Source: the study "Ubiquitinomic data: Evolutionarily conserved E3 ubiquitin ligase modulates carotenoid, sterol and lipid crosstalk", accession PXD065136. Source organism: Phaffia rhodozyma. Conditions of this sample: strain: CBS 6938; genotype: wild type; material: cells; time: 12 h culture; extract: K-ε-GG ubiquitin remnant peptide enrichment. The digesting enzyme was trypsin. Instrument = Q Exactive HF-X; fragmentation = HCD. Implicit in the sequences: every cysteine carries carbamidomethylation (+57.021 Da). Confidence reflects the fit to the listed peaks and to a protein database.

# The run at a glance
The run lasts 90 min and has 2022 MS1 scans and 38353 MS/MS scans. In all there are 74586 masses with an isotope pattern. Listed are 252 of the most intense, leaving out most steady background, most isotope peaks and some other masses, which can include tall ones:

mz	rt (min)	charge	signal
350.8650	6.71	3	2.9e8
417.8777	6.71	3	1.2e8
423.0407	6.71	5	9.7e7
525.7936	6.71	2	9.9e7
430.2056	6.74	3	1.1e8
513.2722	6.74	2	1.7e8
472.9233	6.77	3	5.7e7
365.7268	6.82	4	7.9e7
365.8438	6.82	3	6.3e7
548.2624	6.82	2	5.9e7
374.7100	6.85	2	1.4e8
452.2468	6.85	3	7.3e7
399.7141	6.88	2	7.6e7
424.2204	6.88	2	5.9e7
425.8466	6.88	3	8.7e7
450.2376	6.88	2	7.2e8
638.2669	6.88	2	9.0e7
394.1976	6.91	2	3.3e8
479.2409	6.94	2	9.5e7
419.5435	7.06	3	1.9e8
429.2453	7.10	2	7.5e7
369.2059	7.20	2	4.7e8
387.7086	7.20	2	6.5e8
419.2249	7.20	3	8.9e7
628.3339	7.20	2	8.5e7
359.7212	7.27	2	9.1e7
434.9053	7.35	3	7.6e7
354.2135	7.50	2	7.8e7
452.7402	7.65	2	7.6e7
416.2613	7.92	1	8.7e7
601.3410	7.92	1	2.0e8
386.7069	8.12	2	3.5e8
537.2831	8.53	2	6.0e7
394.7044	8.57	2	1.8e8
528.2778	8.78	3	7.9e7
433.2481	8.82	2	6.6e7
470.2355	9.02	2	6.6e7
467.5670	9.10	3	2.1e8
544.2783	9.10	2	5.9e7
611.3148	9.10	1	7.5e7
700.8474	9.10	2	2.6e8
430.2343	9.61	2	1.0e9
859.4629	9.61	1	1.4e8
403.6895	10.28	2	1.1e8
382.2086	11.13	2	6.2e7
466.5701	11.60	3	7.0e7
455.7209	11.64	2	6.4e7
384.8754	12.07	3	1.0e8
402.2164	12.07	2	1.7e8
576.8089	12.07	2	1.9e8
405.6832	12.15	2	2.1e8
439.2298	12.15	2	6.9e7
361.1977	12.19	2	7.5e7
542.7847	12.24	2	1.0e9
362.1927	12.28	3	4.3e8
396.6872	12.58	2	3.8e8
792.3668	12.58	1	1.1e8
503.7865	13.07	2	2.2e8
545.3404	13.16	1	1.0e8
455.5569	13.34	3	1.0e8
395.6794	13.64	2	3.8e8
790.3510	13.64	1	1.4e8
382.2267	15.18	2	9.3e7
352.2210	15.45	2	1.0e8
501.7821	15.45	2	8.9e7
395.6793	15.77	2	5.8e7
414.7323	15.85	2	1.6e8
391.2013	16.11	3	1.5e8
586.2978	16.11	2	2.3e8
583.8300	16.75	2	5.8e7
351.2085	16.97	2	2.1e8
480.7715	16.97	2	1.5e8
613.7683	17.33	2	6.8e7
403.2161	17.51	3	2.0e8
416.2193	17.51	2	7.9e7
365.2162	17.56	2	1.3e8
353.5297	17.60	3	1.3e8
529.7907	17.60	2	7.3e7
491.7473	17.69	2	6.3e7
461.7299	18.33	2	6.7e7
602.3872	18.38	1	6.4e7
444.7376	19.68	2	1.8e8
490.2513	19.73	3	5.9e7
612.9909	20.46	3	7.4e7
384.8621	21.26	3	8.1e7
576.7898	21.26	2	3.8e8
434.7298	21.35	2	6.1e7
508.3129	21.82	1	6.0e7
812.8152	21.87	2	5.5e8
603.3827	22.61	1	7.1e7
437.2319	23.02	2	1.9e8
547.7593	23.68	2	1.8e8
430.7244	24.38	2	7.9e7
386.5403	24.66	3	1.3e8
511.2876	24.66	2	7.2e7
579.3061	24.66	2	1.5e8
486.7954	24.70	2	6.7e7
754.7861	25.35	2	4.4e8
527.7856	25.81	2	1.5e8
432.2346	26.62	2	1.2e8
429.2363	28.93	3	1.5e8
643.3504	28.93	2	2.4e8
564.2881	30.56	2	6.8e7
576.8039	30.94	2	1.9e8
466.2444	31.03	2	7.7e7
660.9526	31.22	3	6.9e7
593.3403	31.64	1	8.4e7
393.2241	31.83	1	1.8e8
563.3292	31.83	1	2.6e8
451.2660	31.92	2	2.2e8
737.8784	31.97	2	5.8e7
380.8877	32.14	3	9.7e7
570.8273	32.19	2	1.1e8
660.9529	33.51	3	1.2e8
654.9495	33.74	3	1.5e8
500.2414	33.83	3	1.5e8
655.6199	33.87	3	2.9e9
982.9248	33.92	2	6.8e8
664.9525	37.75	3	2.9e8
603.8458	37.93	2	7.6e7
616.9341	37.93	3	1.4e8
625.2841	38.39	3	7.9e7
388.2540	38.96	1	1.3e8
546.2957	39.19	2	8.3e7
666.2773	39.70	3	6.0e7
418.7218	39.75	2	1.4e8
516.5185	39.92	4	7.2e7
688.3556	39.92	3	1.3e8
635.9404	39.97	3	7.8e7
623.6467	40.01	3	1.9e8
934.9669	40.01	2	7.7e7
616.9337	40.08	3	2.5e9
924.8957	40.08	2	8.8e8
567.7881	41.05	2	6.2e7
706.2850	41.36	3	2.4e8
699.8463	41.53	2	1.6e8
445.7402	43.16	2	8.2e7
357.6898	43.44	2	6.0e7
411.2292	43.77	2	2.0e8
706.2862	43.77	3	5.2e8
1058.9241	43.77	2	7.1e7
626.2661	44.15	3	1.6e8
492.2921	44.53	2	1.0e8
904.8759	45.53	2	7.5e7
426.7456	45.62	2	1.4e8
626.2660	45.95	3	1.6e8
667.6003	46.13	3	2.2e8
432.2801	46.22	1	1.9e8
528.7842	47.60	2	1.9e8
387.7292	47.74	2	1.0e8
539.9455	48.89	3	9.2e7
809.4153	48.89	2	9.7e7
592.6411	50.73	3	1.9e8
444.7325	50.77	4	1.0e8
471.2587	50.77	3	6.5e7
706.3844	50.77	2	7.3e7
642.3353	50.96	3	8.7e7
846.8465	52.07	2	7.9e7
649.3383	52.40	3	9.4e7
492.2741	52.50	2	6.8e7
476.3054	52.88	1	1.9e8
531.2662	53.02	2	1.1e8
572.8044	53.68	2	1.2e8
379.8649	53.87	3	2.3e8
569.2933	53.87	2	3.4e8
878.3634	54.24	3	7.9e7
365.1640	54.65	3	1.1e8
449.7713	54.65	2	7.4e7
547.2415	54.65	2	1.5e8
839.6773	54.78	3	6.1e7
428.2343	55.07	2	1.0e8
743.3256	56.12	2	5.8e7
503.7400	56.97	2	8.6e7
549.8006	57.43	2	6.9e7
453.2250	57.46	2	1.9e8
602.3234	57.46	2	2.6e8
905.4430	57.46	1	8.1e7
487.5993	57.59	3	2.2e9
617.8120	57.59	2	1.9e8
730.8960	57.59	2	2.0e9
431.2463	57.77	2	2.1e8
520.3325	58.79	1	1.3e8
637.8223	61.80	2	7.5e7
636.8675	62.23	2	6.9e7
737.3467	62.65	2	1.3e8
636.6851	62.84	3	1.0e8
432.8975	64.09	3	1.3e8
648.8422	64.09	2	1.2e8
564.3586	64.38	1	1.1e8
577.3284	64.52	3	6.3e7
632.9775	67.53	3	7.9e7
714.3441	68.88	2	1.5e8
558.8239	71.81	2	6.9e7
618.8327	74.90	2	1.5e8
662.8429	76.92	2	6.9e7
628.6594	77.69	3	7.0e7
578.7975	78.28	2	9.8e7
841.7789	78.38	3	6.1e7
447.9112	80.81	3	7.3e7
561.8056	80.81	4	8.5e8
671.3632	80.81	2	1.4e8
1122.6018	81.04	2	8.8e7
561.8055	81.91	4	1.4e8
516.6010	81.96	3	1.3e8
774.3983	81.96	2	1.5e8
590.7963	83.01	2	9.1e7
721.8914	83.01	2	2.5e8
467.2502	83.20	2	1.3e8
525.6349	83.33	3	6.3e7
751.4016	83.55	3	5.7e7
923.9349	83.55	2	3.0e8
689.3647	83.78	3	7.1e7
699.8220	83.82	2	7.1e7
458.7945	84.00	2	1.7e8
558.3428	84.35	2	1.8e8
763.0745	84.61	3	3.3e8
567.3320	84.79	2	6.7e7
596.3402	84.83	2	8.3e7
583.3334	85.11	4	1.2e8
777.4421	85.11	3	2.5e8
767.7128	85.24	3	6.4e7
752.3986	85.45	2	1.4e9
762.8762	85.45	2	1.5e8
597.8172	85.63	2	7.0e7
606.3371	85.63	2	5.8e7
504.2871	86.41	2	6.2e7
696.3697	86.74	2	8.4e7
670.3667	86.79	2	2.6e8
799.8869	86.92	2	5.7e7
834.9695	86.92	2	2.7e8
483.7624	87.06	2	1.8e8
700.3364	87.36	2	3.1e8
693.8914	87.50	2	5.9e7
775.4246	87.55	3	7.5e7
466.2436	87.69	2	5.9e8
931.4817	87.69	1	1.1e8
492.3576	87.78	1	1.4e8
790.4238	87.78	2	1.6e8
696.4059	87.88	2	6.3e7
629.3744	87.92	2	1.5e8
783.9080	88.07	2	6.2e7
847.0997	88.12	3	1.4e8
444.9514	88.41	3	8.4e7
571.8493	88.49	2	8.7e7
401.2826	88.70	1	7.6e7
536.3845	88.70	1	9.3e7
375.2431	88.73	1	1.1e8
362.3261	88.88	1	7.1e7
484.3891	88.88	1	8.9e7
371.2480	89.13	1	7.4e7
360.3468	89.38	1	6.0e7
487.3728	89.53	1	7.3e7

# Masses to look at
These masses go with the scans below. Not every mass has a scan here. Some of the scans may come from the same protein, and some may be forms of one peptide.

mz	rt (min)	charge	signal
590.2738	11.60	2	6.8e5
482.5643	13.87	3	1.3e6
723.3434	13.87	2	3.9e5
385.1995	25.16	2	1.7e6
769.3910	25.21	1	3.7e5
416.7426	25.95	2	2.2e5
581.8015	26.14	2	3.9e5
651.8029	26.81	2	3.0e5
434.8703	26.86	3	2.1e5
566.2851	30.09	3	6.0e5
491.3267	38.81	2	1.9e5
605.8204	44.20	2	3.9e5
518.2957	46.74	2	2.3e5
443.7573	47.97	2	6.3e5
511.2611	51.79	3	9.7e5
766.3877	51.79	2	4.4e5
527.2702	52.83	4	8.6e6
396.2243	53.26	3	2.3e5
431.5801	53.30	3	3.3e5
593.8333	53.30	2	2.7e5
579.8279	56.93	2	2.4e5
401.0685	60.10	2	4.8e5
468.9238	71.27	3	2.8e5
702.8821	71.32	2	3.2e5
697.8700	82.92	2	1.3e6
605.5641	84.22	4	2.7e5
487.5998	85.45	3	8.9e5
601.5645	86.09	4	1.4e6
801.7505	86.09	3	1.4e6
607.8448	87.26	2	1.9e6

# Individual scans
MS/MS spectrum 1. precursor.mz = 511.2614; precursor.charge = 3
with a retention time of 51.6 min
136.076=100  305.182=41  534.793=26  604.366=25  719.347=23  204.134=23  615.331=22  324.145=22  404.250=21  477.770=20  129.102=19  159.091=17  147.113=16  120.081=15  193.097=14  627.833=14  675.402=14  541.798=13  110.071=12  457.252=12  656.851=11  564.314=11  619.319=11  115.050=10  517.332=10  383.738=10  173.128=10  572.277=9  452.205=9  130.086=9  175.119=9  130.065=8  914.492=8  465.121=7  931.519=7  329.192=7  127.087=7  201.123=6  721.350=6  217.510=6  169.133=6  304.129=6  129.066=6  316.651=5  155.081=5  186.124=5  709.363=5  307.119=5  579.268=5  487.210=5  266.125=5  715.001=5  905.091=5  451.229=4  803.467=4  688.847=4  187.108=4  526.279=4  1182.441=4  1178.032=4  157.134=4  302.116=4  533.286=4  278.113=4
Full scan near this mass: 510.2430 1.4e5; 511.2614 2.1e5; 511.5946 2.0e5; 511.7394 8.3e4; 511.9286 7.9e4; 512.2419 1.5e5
Putative peptide: GGYWHQQASLVTGK
Reliability: 99%
Marked peaks: 110.071 (H immonium), 115.050 (b2), 129.102 (y1-H2O), 130.086 (y1-NH3), 136.076 (Y immonium), 147.113 (y1), 159.091 (W immonium), 173.128 (int(SL-CO)), 186.124 (y2-H2O), 187.108 (y2-NH3), 201.123 (int(SL)), 204.134 (y2), 266.125 (int(HQ)), 278.113 (b3), 305.182 (y3), 324.145 (int(WH)), 404.250 (y4), 452.205 (int(WHQ)), 487.210 (int(YWH)), 517.332 (y5), 526.279 (y10-NH3²⁺), 534.793 (y10²⁺), 604.366 (y6), 619.319 (y11-NH3²⁺), 627.833 (y11²⁺), 675.402 (y7), 709.363 (y12²⁺), 803.467 (y8), 914.492 (y9-NH3), 931.519 (y9)

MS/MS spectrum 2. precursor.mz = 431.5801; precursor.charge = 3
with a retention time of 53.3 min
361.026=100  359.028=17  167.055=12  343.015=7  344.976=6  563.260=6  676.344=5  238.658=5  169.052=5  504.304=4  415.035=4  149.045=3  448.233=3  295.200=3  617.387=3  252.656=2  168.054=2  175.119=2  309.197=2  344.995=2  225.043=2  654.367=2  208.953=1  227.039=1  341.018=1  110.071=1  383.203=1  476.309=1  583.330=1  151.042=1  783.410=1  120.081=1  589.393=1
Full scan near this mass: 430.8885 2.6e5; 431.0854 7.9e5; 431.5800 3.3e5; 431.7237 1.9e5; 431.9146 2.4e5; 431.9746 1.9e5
Putative peptide: HRPIILDCLR
Reliability: 90%
Marked peaks: 110.071 (H immonium), 175.119 (y1), 252.656 (b4²⁺), 309.197 (b5²⁺), 448.233 (y3), 476.309 (a4), 504.304 (b4), 563.260 (y4), 589.393 (a5), 617.387 (b5), 676.344 (y5)

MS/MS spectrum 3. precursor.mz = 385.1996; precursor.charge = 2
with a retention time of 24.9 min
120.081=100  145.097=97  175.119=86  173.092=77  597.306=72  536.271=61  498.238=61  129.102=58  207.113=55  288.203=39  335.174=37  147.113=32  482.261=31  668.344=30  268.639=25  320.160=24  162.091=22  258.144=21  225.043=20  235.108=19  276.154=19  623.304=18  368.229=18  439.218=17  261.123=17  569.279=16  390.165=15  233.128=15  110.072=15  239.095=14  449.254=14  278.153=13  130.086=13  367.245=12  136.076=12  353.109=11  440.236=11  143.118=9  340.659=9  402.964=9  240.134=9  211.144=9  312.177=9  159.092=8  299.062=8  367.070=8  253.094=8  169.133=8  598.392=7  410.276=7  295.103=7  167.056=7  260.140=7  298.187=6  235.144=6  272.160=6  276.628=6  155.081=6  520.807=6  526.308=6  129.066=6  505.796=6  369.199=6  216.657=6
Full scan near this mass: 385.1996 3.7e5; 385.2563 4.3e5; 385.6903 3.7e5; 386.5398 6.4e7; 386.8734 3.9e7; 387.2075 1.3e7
Putative peptide: TAVYGMK
Reliability: 99%
Marked peaks: 129.102 (y1-H2O), 130.086 (y1-NH3), 136.076 (Y immonium), 145.097 (a2), 147.113 (y1), 155.081 (b2-H2O), 173.092 (b2), 261.123 (y2-NH3), 272.160 (b3), 278.153 (y2), 320.160 (int(VYG)), 335.174 (y3), 498.238 (y4), 597.306 (y5), 668.344 (y6)

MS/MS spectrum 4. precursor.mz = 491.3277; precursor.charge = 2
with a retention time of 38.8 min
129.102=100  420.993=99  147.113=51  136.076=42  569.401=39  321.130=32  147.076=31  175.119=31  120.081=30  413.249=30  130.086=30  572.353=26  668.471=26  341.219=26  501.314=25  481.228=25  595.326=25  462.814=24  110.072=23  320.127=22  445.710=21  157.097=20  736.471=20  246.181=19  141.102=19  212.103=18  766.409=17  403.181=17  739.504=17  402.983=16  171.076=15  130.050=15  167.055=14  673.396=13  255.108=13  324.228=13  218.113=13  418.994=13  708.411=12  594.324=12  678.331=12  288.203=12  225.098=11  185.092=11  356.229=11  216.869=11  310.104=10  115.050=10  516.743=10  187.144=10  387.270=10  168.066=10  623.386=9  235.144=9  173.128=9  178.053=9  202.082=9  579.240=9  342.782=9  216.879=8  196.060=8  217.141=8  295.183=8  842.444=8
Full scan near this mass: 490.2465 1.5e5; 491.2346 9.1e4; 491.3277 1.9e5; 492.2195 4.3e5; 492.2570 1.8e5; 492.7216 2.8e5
Putative peptide: K[GG]AVPLLVK
Reliability: 99%
Marked peaks: 129.102 (y1-H2O), 130.086 (y1-NH3), 147.113 (y1), 246.181 (y2), 413.249 (b3), 569.401 (y5), 623.386 (b5), 668.471 (y6), 736.471 (b6), 739.504 (y7)

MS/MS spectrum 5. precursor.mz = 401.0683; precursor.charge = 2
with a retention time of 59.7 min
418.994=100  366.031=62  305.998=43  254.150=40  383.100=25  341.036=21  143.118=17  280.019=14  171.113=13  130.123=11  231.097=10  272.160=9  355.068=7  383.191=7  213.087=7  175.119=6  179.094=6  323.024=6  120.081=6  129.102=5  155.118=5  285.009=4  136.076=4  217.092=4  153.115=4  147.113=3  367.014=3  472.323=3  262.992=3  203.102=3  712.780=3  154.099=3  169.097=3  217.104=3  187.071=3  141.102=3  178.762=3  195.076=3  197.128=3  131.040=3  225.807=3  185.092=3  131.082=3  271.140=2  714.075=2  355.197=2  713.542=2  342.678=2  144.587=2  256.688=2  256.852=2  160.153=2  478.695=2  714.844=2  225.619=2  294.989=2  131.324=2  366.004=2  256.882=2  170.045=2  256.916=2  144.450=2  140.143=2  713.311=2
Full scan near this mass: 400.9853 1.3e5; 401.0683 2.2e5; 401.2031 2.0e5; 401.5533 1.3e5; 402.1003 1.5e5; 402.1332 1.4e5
Putative peptide: none found

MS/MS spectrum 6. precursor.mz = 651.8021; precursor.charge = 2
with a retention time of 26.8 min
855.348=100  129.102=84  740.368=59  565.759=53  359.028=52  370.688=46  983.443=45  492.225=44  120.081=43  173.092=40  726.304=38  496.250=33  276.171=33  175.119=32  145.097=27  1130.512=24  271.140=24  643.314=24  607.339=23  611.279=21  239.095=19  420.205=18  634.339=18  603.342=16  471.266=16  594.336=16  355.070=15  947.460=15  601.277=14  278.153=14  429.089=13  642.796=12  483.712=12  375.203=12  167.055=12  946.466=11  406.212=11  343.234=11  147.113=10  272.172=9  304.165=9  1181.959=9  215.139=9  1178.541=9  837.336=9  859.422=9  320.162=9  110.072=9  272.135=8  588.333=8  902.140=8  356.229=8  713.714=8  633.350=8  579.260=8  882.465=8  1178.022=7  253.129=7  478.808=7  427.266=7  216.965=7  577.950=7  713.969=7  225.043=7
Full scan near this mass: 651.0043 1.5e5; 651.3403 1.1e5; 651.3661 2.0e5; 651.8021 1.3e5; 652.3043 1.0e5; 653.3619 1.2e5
Putative peptide: TAFKEDDAYSR
Reliability: 99%
Marked peaks: 120.081 (F immonium), 145.097 (a2), 173.092 (b2), 175.119 (y1), 276.171 (int(FK)), 320.162 (b3), 483.712 (y8-NH3²⁺), 492.225 (y8²⁺), 496.250 (y4), 565.759 (y9²⁺), 601.277 (y10²⁺), 611.279 (y5), 642.796 (p-H2O²⁺), 726.304 (y6), 837.336 (y7-H2O), 855.348 (y7), 983.443 (y8), 1130.512 (y9)

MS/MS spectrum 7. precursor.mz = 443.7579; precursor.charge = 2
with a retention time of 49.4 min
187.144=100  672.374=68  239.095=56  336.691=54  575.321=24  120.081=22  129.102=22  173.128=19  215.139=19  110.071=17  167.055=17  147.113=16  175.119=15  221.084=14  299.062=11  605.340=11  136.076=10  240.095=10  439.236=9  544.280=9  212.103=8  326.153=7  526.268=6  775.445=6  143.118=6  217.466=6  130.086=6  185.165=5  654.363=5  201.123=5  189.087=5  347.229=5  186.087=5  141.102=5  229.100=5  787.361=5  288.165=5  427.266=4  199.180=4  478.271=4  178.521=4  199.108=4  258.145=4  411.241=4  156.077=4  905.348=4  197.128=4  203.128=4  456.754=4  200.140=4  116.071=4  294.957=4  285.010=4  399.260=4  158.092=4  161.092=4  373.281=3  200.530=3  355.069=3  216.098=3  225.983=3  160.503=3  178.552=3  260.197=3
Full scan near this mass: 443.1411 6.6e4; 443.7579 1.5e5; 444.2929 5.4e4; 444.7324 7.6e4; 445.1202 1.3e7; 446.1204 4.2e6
Putative peptide: TLPPMISK
Reliability: 98%
Marked peaks: 129.102 (y1-H2O), 130.086 (y1-NH3), 147.113 (y1), 173.128 (int(IS-CO)), 187.144 (a2), 197.128 (b2-H2O), 201.123 (int(IS)), 215.139 (b2), 229.100 (int(PM)), 288.165 (y5²⁺), 326.153 (int(PPM)), 336.691 (y6²⁺), 347.229 (y3), 439.236 (int(LPPM)), 478.271 (y4), 526.268 (int(PPMIS)), 575.321 (y5), 654.363 (y6-H2O), 672.374 (y6)

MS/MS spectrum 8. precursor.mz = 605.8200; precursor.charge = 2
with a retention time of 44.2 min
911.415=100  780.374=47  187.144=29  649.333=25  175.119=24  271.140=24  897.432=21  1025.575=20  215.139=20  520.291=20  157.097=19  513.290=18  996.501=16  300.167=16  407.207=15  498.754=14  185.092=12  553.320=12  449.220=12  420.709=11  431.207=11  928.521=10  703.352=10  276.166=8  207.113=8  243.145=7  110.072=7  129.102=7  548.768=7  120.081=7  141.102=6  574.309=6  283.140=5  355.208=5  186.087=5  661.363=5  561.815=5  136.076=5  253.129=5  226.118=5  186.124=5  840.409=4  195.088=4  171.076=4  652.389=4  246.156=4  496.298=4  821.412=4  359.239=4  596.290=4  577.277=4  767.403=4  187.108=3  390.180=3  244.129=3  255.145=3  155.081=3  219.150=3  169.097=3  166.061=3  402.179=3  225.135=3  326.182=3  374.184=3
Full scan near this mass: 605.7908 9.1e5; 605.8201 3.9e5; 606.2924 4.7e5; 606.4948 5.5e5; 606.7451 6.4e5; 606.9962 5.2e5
Putative peptide: TLVGHENWVR
Reliability: 99%
Marked peaks: 110.072 (H immonium), 175.119 (y1), 187.144 (a2), 215.139 (b2), 420.709 (y6²⁺), 449.220 (y7²⁺), 498.754 (y8²⁺), 574.309 (y4), 703.352 (y5), 840.409 (y6), 897.432 (y7), 996.501 (y8)

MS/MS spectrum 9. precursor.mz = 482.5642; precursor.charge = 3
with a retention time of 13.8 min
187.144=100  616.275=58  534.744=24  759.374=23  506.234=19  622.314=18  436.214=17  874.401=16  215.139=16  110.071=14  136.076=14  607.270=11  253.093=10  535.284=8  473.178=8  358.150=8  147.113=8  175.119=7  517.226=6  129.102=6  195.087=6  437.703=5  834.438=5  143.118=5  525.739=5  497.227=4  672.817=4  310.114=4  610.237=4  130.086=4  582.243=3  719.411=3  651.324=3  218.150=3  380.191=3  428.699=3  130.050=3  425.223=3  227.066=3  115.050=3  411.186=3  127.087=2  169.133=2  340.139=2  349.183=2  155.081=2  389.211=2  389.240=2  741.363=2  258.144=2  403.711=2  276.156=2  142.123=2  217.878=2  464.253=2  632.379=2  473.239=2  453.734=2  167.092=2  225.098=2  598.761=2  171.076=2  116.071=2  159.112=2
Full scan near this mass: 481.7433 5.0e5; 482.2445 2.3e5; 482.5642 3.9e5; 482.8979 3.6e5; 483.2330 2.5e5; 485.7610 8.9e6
Putative peptide: TLYGHDHSVSSSR
Reliability: 99%
Marked peaks: 110.071 (H immonium), 136.076 (Y immonium), 167.092 (int(GH-CO)), 175.119 (y1), 187.144 (a2), 195.087 (int(GH)), 215.139 (b2), 225.098 (int(HS)), 253.093 (int(HD)), 310.114 (int(GHD)), 349.183 (y3), 358.150 (int(YGH)), 380.191 (y7²⁺), 411.186 (y11³⁺), 428.699 (y8-H2O²⁺), 436.214 (y4), 437.703 (y8²⁺), 473.178 (int(YGHD)), 497.227 (y9-H2O²⁺), 506.234 (y9²⁺), 525.739 (y10-H2O²⁺), 534.744 (y10²⁺), 535.284 (y5), 607.270 (y11-H2O²⁺), 616.275 (y11²⁺), 622.314 (y6), 672.817 (y12²⁺), 741.363 (y7-H2O), 759.374 (y7), 874.401 (y8)

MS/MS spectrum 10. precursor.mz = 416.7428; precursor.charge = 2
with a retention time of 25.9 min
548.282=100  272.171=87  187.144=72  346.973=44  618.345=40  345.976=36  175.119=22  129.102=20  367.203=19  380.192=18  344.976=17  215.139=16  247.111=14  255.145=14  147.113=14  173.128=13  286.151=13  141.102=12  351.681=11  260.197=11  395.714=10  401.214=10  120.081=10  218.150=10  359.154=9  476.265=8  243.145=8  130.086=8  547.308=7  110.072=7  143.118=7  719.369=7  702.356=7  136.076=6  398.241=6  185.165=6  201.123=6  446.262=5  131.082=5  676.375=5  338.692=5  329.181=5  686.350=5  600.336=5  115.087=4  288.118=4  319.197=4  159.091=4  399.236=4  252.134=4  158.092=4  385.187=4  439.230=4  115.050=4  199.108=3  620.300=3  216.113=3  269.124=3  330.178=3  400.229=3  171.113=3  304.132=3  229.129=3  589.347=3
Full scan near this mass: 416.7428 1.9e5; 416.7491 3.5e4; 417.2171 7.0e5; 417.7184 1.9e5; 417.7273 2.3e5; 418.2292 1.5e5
Putative peptide: TLATGEIK
Reliability: 98%
Marked peaks: 129.102 (y1-H2O), 130.086 (y1-NH3), 147.113 (y1), 187.144 (a2), 215.139 (b2), 260.197 (y2), 288.118 (int(TGE)), 359.154 (int(ATGE)), 446.262 (y4), 547.308 (y5), 600.336 (y6-H2O), 618.345 (y6)

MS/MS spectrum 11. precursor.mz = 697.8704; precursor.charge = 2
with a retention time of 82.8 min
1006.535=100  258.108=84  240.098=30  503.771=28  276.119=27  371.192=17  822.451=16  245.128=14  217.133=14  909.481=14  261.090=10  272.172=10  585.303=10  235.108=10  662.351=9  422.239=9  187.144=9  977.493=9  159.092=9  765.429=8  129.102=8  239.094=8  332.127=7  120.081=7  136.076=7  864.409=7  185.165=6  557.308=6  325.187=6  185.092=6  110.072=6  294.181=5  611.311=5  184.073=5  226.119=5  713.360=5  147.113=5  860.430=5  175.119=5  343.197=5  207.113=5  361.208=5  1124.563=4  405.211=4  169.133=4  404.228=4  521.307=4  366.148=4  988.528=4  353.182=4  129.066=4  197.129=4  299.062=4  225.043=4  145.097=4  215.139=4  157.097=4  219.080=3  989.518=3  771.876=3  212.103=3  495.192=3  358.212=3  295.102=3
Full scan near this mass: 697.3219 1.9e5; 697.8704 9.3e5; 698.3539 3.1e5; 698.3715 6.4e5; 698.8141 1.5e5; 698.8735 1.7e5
Putative peptide: SSTLPSGPFVQFK
Reliability: 99%
Marked peaks: 120.081 (F immonium), 129.102 (y1-H2O), 147.113 (y1), 157.097 (int(PS-CO)), 185.092 (int(PS)), 187.144 (int(TL-CO)), 197.129 (int(TL-H2O)), 215.139 (int(TL)), 217.133 (int(PF-CO)), 245.128 (int(PF)), 258.108 (b3-H2O), 276.119 (b3), 294.181 (y2), 371.192 (b4-H2O), 404.228 (y3-H2O), 405.211 (y3-NH3), 422.239 (y3), 503.771 (y9²⁺), 521.307 (y4), 585.303 (int(PSGPFV)), 765.429 (y6), 822.451 (y7), 909.481 (y8), 988.528 (y9-H2O), 1006.535 (y9)

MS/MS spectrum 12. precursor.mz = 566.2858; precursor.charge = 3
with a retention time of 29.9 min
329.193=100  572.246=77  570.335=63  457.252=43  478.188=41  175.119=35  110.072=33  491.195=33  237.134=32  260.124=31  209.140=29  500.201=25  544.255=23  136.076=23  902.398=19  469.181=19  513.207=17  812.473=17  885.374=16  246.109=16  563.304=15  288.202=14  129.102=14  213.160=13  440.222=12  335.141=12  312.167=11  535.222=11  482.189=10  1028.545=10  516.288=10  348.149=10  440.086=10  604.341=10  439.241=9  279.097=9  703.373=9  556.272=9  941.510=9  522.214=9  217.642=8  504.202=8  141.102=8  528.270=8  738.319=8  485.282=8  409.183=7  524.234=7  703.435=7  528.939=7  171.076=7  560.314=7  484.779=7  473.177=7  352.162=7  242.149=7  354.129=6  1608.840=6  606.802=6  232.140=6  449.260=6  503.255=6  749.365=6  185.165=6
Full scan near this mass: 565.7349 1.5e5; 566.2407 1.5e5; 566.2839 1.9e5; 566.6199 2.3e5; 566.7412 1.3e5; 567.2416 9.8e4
Putative peptide: HVDGYPSEK[GG]IQPGR
Reliability: 99%
Marked peaks: 110.072 (H immonium), 136.076 (Y immonium), 175.119 (y1), 209.140 (a2), 232.140 (y2), 237.134 (b2), 242.149 (int(IQ)), 312.167 (y3-NH3), 329.193 (y3), 352.162 (b3), 409.183 (b4), 439.241 (y4-H2O), 440.222 (y4-NH3), 457.252 (y4), 544.255 (a5), 556.272 (int(PSEK[GG])), 563.304 (y9²⁺), 570.335 (y5), 572.246 (b5), 738.319 (b7-H2O), 812.473 (y6), 885.374 (b8), 941.510 (y7), 1028.545 (y8)

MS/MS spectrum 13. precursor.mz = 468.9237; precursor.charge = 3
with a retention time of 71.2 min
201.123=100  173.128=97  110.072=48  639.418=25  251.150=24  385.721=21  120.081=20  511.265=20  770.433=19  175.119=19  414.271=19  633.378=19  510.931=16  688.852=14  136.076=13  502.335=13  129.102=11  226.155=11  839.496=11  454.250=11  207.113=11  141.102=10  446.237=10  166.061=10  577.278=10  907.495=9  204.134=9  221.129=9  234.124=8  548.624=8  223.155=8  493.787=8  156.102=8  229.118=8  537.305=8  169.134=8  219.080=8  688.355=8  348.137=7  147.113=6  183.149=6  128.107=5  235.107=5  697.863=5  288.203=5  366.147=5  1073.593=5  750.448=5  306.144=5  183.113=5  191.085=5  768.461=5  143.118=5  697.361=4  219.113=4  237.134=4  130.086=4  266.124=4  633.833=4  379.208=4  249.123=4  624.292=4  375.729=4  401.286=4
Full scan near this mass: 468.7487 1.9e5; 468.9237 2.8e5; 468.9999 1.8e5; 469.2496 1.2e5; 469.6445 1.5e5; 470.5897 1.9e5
Putative peptide: SIMSFAEPKPLGK
Reliability: 99%
Marked peaks: 120.081 (F immonium), 129.102 (y1-H2O), 130.086 (y1-NH3), 147.113 (y1), 173.128 (a2), 183.113 (b2-H2O), 191.085 (int(MS-CO)), 201.123 (b2), 204.134 (y2), 207.113 (int(SF-CO)), 219.080 (int(MS)), 219.113 (int(FA)), 226.155 (int(PK)), 235.107 (int(SF)), 306.144 (int(SFA)), 348.137 (int(MSF-H2O)), 366.147 (int(MSF)), 375.729 (y7-H2O²⁺), 414.271 (y4), 493.787 (y9²⁺), 537.305 (y10²⁺), 639.418 (y6), 750.448 (y7-H2O), 768.461 (y7), 839.496 (y8), 1073.593 (y10)

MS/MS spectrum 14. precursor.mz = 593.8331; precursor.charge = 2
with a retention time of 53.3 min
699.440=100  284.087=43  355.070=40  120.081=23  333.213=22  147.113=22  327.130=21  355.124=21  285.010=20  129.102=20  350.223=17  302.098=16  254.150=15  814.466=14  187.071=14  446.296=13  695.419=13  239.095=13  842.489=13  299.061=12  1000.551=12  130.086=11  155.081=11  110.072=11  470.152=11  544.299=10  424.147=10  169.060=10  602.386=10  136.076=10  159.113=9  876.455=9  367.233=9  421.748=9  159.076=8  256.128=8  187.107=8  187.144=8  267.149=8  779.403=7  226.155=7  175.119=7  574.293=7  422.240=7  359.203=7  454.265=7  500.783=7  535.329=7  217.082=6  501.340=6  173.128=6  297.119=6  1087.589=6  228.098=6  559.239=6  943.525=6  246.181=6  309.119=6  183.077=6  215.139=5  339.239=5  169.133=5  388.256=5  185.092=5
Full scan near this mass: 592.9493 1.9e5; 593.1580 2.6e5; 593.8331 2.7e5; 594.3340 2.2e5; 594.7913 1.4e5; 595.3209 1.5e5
Putative peptide: VSSAFGHIQIK
Reliability: 99%
Marked peaks: 110.072 (H immonium), 120.081 (F immonium), 129.102 (y1-H2O), 130.086 (y1-NH3), 147.113 (y1), 159.113 (a2), 187.107 (b2), 256.128 (b3-H2O), 388.256 (y3), 421.748 (y7²⁺), 500.783 (y9²⁺), 501.340 (y4), 544.299 (y10²⁺), 695.419 (y6), 842.489 (y7), 1000.551 (y9), 1087.589 (y10)

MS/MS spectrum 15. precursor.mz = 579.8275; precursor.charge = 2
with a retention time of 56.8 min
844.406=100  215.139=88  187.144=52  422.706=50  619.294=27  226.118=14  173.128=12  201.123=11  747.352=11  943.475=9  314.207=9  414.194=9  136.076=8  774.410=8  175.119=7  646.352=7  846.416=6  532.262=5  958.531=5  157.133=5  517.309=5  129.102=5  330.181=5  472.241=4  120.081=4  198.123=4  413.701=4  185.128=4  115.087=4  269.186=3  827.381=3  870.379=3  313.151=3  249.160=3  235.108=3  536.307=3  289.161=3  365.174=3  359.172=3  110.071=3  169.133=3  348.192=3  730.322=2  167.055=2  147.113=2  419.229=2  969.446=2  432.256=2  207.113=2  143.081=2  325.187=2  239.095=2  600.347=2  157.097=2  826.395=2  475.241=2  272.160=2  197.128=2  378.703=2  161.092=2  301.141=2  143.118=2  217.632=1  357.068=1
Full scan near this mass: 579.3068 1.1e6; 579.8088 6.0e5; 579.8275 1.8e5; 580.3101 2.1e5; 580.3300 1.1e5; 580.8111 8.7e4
Putative peptide: SLIAQESAAIR
Reliability: 90%
Marked peaks: 173.128 (a2), 175.119 (y1), 201.123 (b2), 314.207 (b3), 378.703 (y7-H2O²⁺), 517.309 (y5), 536.307 (y10²⁺), 646.352 (y6), 774.410 (y7), 958.531 (y9)
Looks chimeric with: TLVPQSGWGGR, 2+, precursor 579.31. Ions: 215.139 (b2), 289.161 (y3), 475.241 (y4), 532.262 (y5), 619.294 (y6), 747.352 (y7), 844.406 (y8), 943.475 (y9)

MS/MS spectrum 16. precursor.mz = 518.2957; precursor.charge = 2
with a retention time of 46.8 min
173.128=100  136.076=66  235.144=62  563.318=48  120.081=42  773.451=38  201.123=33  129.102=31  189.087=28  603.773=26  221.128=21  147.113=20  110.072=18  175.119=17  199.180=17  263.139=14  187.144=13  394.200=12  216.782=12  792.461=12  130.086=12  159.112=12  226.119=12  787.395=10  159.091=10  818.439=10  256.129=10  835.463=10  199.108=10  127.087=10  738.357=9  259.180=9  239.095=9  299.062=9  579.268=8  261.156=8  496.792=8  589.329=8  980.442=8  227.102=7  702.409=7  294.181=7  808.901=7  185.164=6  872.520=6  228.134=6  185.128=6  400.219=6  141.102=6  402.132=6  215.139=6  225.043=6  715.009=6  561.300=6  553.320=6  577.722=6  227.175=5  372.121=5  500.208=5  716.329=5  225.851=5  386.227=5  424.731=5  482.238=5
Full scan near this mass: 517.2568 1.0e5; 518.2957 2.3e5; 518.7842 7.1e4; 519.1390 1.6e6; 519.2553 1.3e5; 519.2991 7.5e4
Putative peptide: YVALNTLNK
Reliability: 99%
Marked peaks: 129.102 (y1-H2O), 130.086 (y1-NH3), 136.076 (Y immonium), 147.113 (y1), 235.144 (a2), 261.156 (y2), 263.139 (b2), 400.219 (int(ALNT)), 561.300 (b5), 589.329 (y5), 702.409 (y6), 773.451 (y7), 872.520 (y8)

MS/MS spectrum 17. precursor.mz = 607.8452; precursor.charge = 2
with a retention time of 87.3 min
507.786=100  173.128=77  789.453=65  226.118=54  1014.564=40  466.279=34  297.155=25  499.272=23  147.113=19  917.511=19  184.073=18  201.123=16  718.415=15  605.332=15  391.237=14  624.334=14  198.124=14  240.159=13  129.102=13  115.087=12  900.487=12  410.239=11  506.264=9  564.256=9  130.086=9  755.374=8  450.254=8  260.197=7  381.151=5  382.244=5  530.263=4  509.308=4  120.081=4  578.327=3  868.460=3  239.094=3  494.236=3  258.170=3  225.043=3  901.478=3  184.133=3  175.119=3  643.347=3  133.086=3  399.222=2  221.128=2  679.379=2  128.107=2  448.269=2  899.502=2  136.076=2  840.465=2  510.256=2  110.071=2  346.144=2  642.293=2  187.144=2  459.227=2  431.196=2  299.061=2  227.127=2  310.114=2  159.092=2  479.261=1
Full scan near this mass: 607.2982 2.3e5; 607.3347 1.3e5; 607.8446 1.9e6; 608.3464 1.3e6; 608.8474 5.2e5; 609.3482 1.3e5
Putative peptide: TVPQAIVDMLK
Reliability: 99%
Marked peaks: 129.102 (y1-H2O), 130.086 (y1-NH3), 147.113 (y1), 173.128 (a2), 198.124 (int(PQ-CO)), 201.123 (b2), 226.118 (int(PQ)), 260.197 (y2), 297.155 (int(PQA)), 346.144 (int(VDM)), 391.237 (y3), 399.222 (int(AIVD)), 410.239 (int(PQAI)), 450.254 (y8-H2O²⁺), 459.227 (int(IVDM)), 479.261 (b5-H2O), 499.272 (y9-NH3²⁺), 506.264 (y4), 507.786 (y9²⁺), 509.308 (int(PQAIV)), 605.332 (y5), 624.334 (int(PQAIVD)), 718.415 (y6), 789.453 (y7), 899.502 (y8-H2O), 900.487 (y8-NH3), 917.511 (y8), 1014.564 (y9)

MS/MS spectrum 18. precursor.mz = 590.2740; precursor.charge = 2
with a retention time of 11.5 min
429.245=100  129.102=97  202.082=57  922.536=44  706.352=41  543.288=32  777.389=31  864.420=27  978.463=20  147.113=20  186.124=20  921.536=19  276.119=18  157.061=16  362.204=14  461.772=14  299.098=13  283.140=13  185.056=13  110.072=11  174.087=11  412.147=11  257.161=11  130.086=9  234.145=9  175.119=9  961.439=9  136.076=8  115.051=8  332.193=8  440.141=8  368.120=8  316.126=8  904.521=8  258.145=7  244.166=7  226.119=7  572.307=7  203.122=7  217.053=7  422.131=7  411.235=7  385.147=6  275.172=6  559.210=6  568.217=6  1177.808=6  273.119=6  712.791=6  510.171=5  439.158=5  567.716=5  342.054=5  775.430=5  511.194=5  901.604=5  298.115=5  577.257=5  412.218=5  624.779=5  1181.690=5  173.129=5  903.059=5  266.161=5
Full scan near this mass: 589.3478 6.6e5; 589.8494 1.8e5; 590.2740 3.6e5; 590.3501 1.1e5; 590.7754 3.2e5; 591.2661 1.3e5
Putative peptide: SNNSAYNPGQK
Reliability: 99%
Marked peaks: 129.102 (y1-H2O), 130.086 (y1-NH3), 136.076 (Y immonium), 147.113 (y1), 174.087 (a2), 185.056 (b2-NH3), 202.082 (b2), 257.161 (y2-H2O), 258.145 (y2-NH3), 273.119 (int(NSA)), 275.172 (y2), 283.140 (int(PGQ)), 298.115 (b3-H2O), 299.098 (b3-NH3), 316.126 (b3), 332.193 (y3), 385.147 (b4-H2O), 411.235 (y4-H2O), 412.218 (y4-NH3), 429.245 (y4), 543.288 (y5), 706.352 (y6), 777.389 (y7), 864.420 (y8), 961.439 (y9-NH3), 978.463 (y9)

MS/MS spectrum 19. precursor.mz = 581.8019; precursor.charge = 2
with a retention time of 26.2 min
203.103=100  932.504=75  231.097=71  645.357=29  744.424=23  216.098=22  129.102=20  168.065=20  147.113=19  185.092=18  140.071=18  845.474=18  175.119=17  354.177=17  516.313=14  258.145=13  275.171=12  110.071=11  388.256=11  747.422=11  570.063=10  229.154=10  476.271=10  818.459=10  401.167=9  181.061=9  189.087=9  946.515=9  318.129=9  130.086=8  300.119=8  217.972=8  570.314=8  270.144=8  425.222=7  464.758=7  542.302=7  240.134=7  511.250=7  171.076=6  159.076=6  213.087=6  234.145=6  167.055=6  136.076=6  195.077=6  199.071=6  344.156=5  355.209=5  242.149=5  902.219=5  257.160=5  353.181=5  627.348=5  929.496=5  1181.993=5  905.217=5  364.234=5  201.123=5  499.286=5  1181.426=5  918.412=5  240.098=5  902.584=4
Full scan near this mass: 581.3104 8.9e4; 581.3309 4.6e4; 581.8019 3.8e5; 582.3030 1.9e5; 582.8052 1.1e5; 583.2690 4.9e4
Putative peptide: TESTVEQLQK
Reliability: 99%
Marked peaks: 129.102 (y1-H2O), 130.086 (y1-NH3), 147.113 (y1), 171.076 (int(ST-H2O)), 189.087 (int(ST)), 201.123 (int(TV)), 203.103 (a2), 213.087 (b2-H2O), 231.097 (b2), 242.149 (int(QL)), 257.160 (y2-H2O), 258.145 (y2-NH3), 275.171 (y2), 300.119 (b3-H2O), 318.129 (b3), 388.256 (y3), 401.167 (b4-H2O), 499.286 (y4-NH3), 516.313 (y4), 627.348 (y5-H2O), 645.357 (y5), 744.424 (y6), 845.474 (y7), 932.504 (y8)

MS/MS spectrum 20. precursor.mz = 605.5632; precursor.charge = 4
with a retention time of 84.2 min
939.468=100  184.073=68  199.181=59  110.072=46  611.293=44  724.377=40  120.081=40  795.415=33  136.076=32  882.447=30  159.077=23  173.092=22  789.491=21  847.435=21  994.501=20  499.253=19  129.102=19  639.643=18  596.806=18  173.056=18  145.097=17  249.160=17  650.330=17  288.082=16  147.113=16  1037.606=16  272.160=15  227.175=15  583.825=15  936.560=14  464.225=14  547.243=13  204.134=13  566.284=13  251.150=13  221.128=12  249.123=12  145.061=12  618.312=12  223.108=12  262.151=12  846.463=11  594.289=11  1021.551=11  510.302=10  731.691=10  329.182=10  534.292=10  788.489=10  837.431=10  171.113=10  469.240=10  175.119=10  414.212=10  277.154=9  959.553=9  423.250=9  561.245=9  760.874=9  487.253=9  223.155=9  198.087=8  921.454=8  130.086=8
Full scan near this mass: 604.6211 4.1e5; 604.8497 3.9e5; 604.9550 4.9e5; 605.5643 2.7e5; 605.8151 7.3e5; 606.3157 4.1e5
Putative peptide: LLYIHM[Oxidation]LGYPAHFGQIECLK
Reliability: 90%
Marked peaks: 110.072 (H immonium), 120.081 (F immonium), 129.102 (y1-H2O), 130.086 (y1-NH3), 136.076 (Y immonium), 147.113 (y1), 199.181 (a2), 227.175 (b2), 414.212 (int(YIH)), 561.245 (int(YIHM[Oxidation])), 566.284 (y9²⁺), 639.643 (y16³⁺), 650.330 (y11²⁺), 731.691 (y18³⁺), 847.435 (y7), 994.501 (y8)

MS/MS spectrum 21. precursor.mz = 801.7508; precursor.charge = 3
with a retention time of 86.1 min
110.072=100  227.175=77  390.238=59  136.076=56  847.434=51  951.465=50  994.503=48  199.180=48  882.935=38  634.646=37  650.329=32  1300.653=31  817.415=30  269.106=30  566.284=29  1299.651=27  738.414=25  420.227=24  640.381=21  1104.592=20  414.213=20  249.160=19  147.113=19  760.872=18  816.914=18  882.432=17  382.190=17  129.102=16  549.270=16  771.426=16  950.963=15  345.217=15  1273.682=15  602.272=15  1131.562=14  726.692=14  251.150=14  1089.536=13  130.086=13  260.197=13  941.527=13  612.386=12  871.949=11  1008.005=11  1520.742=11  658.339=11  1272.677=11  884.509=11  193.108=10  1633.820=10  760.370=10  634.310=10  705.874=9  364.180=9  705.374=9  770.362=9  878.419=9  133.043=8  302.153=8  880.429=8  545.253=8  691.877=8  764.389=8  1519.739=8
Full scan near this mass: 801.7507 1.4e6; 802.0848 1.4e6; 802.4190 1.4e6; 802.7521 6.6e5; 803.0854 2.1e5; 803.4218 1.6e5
Relative to scan 20, this peptide measures about 15.99 Da lighter. Recurring here: that scan's b2, y1, y7, y8, y9²⁺ and y11²⁺.
Putative peptide: LLYIHMLGYPAHFGQIECLK
Reliability: 99%
Marked peaks: 110.072 (H immonium), 129.102 (y1-H2O), 130.086 (y1-NH3), 133.043 (C(cam) immonium), 136.076 (Y immonium), 147.113 (y1), 199.180 (a2), 227.175 (b2), 251.150 (int(IH)), 260.197 (y2), 269.106 (int(HM)), 302.153 (int(MLG)), 382.190 (int(IHM)), 390.238 (b3), 414.213 (int(YIH)), 420.227 (y3), 545.253 (int(YIHM)), 549.270 (y4), 566.284 (y9²⁺), 612.386 (a5), 640.381 (b5), 650.329 (y11²⁺), 705.374 (b12²⁺), 705.874 (b12²⁺ iso1), 760.370 (y13²⁺), 760.872 (y13²⁺ iso1), 771.426 (b6), 816.914 (y14²⁺), 817.415 (y14²⁺ iso1), 847.434 (y7), 882.432 (y15²⁺), 884.509 (b7), 941.527 (b8), 950.963 (y16²⁺), 994.503 (y8), 1104.592 (b9), 1131.562 (y9), 1272.677 (b11), 1273.682 (b11 iso1), 1299.651 (y11), 1300.653 (y11 iso1), 1519.739 (y13), 1520.742 (y13 iso1)

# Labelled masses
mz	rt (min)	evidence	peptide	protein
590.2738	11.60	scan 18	SNNSAYNPGQK	Predicted NAD-dependent oxidoreductase (A0A0F7SL07)
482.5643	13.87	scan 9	TLYGHDHSVSSSR	PAC1
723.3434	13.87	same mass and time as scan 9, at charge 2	TLYGHDHSVSSSR	PAC1
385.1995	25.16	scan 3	TAVYGMK	Predicted NAD-dependent oxidoreductase (A0A0F7SL07)
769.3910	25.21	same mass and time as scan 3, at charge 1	TAVYGMK	Predicted NAD-dependent oxidoreductase (A0A0F7SL07)
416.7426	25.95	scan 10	TLATGEIK	Predicted NAD-dependent oxidoreductase (A0A0F7SL07)
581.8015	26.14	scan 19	TESTVEQLQK	Predicted NAD-dependent oxidoreductase (A0A0F7SL07)
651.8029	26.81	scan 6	TAFKEDDAYSR	AP-1 complex subunit gamma (A0A0F7SW99)
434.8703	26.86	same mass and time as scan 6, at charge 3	TAFKEDDAYSR	AP-1 complex subunit gamma (A0A0F7SW99)
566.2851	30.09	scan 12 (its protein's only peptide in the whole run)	HVDGYPSEK[GG]IQPGR	Uncharacterized protein (A0A0F7SW33) (rests on one peptide)
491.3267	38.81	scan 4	K[GG]AVPLLVK	AP-1 complex subunit gamma (A0A0F7SW99)
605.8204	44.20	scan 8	TLVGHENWVR	PAC1
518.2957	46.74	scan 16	YVALNTLNK	AP-1 complex subunit gamma (A0A0F7SW99)
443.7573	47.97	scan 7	TLPPMISK	DNA-directed RNA polymerase (A0A0F7SN67)
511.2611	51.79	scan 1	GGYWHQQASLVTGK	DNA-directed RNA polymerase (A0A0F7SN67)
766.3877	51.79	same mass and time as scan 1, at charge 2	GGYWHQQASLVTGK	DNA-directed RNA polymerase (A0A0F7SN67)
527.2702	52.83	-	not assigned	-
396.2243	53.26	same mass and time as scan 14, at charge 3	VSSAFGHIQIK	DNA-directed RNA polymerase (A0A0F7SN67)
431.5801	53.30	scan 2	HRPIILDCLR	AP-1 complex subunit gamma (A0A0F7SW99)
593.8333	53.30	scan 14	VSSAFGHIQIK	DNA-directed RNA polymerase (A0A0F7SN67)
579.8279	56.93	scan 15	SLIAQESAAIR	AP-1 complex subunit gamma (A0A0F7SW99)
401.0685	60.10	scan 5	not assigned	-
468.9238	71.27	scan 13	SIMSFAEPKPLGK	DNA-directed RNA polymerase (A0A0F7SN67)
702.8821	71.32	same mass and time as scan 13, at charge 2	SIMSFAEPKPLGK	DNA-directed RNA polymerase (A0A0F7SN67)
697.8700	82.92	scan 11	SSTLPSGPFVQFK	DNA-directed RNA polymerase (A0A0F7SN67)
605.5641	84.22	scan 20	LLYIHM[Oxidation]LGYPAHFGQIECLK	AP-1 complex subunit gamma (A0A0F7SW99)
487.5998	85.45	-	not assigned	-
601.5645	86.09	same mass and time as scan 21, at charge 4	LLYIHMLGYPAHFGQIECLK	AP-1 complex subunit gamma (A0A0F7SW99)
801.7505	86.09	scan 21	LLYIHMLGYPAHFGQIECLK	AP-1 complex subunit gamma (A0A0F7SW99)
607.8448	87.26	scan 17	TVPQAIVDMLK	Predicted NAD-dependent oxidoreductase (A0A0F7SL07)

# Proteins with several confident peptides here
- Scans 1, 7, 11, 13 and 14: 5 peptides of DNA-directed RNA polymerase (A0A0F7SN67, Phaffia rhodozyma). These scans cover residues 564-577, 622-629, 680-692, 979-989 and 1153-1165 of its 1190 residues.
- Scans 2, 4, 6, 15, 16, 20 and 21: 6 peptides of AP-1 complex subunit gamma (A0A0F7SW99, Phaffia rhodozyma). These scans cover residues 24-45, 52-71, 213-220, 325-333 and 345-354 of its 862 residues.
- Scans 3, 10, 17, 18 and 19: 5 peptides of Predicted NAD-dependent oxidoreductase (A0A0F7SL07, Phaffia rhodozyma). These scans cover residues 91-101, 147-153, 214-223, 305-312 and 323-333 of its 347 residues.
- Scans 8 and 9: 2 peptides of Nuclear distribution protein PAC1 (PAC1, A0A0F7STI2, Phaffia rhodozyma). These scans cover residues 191-203 and 343-352 of its 442 residues.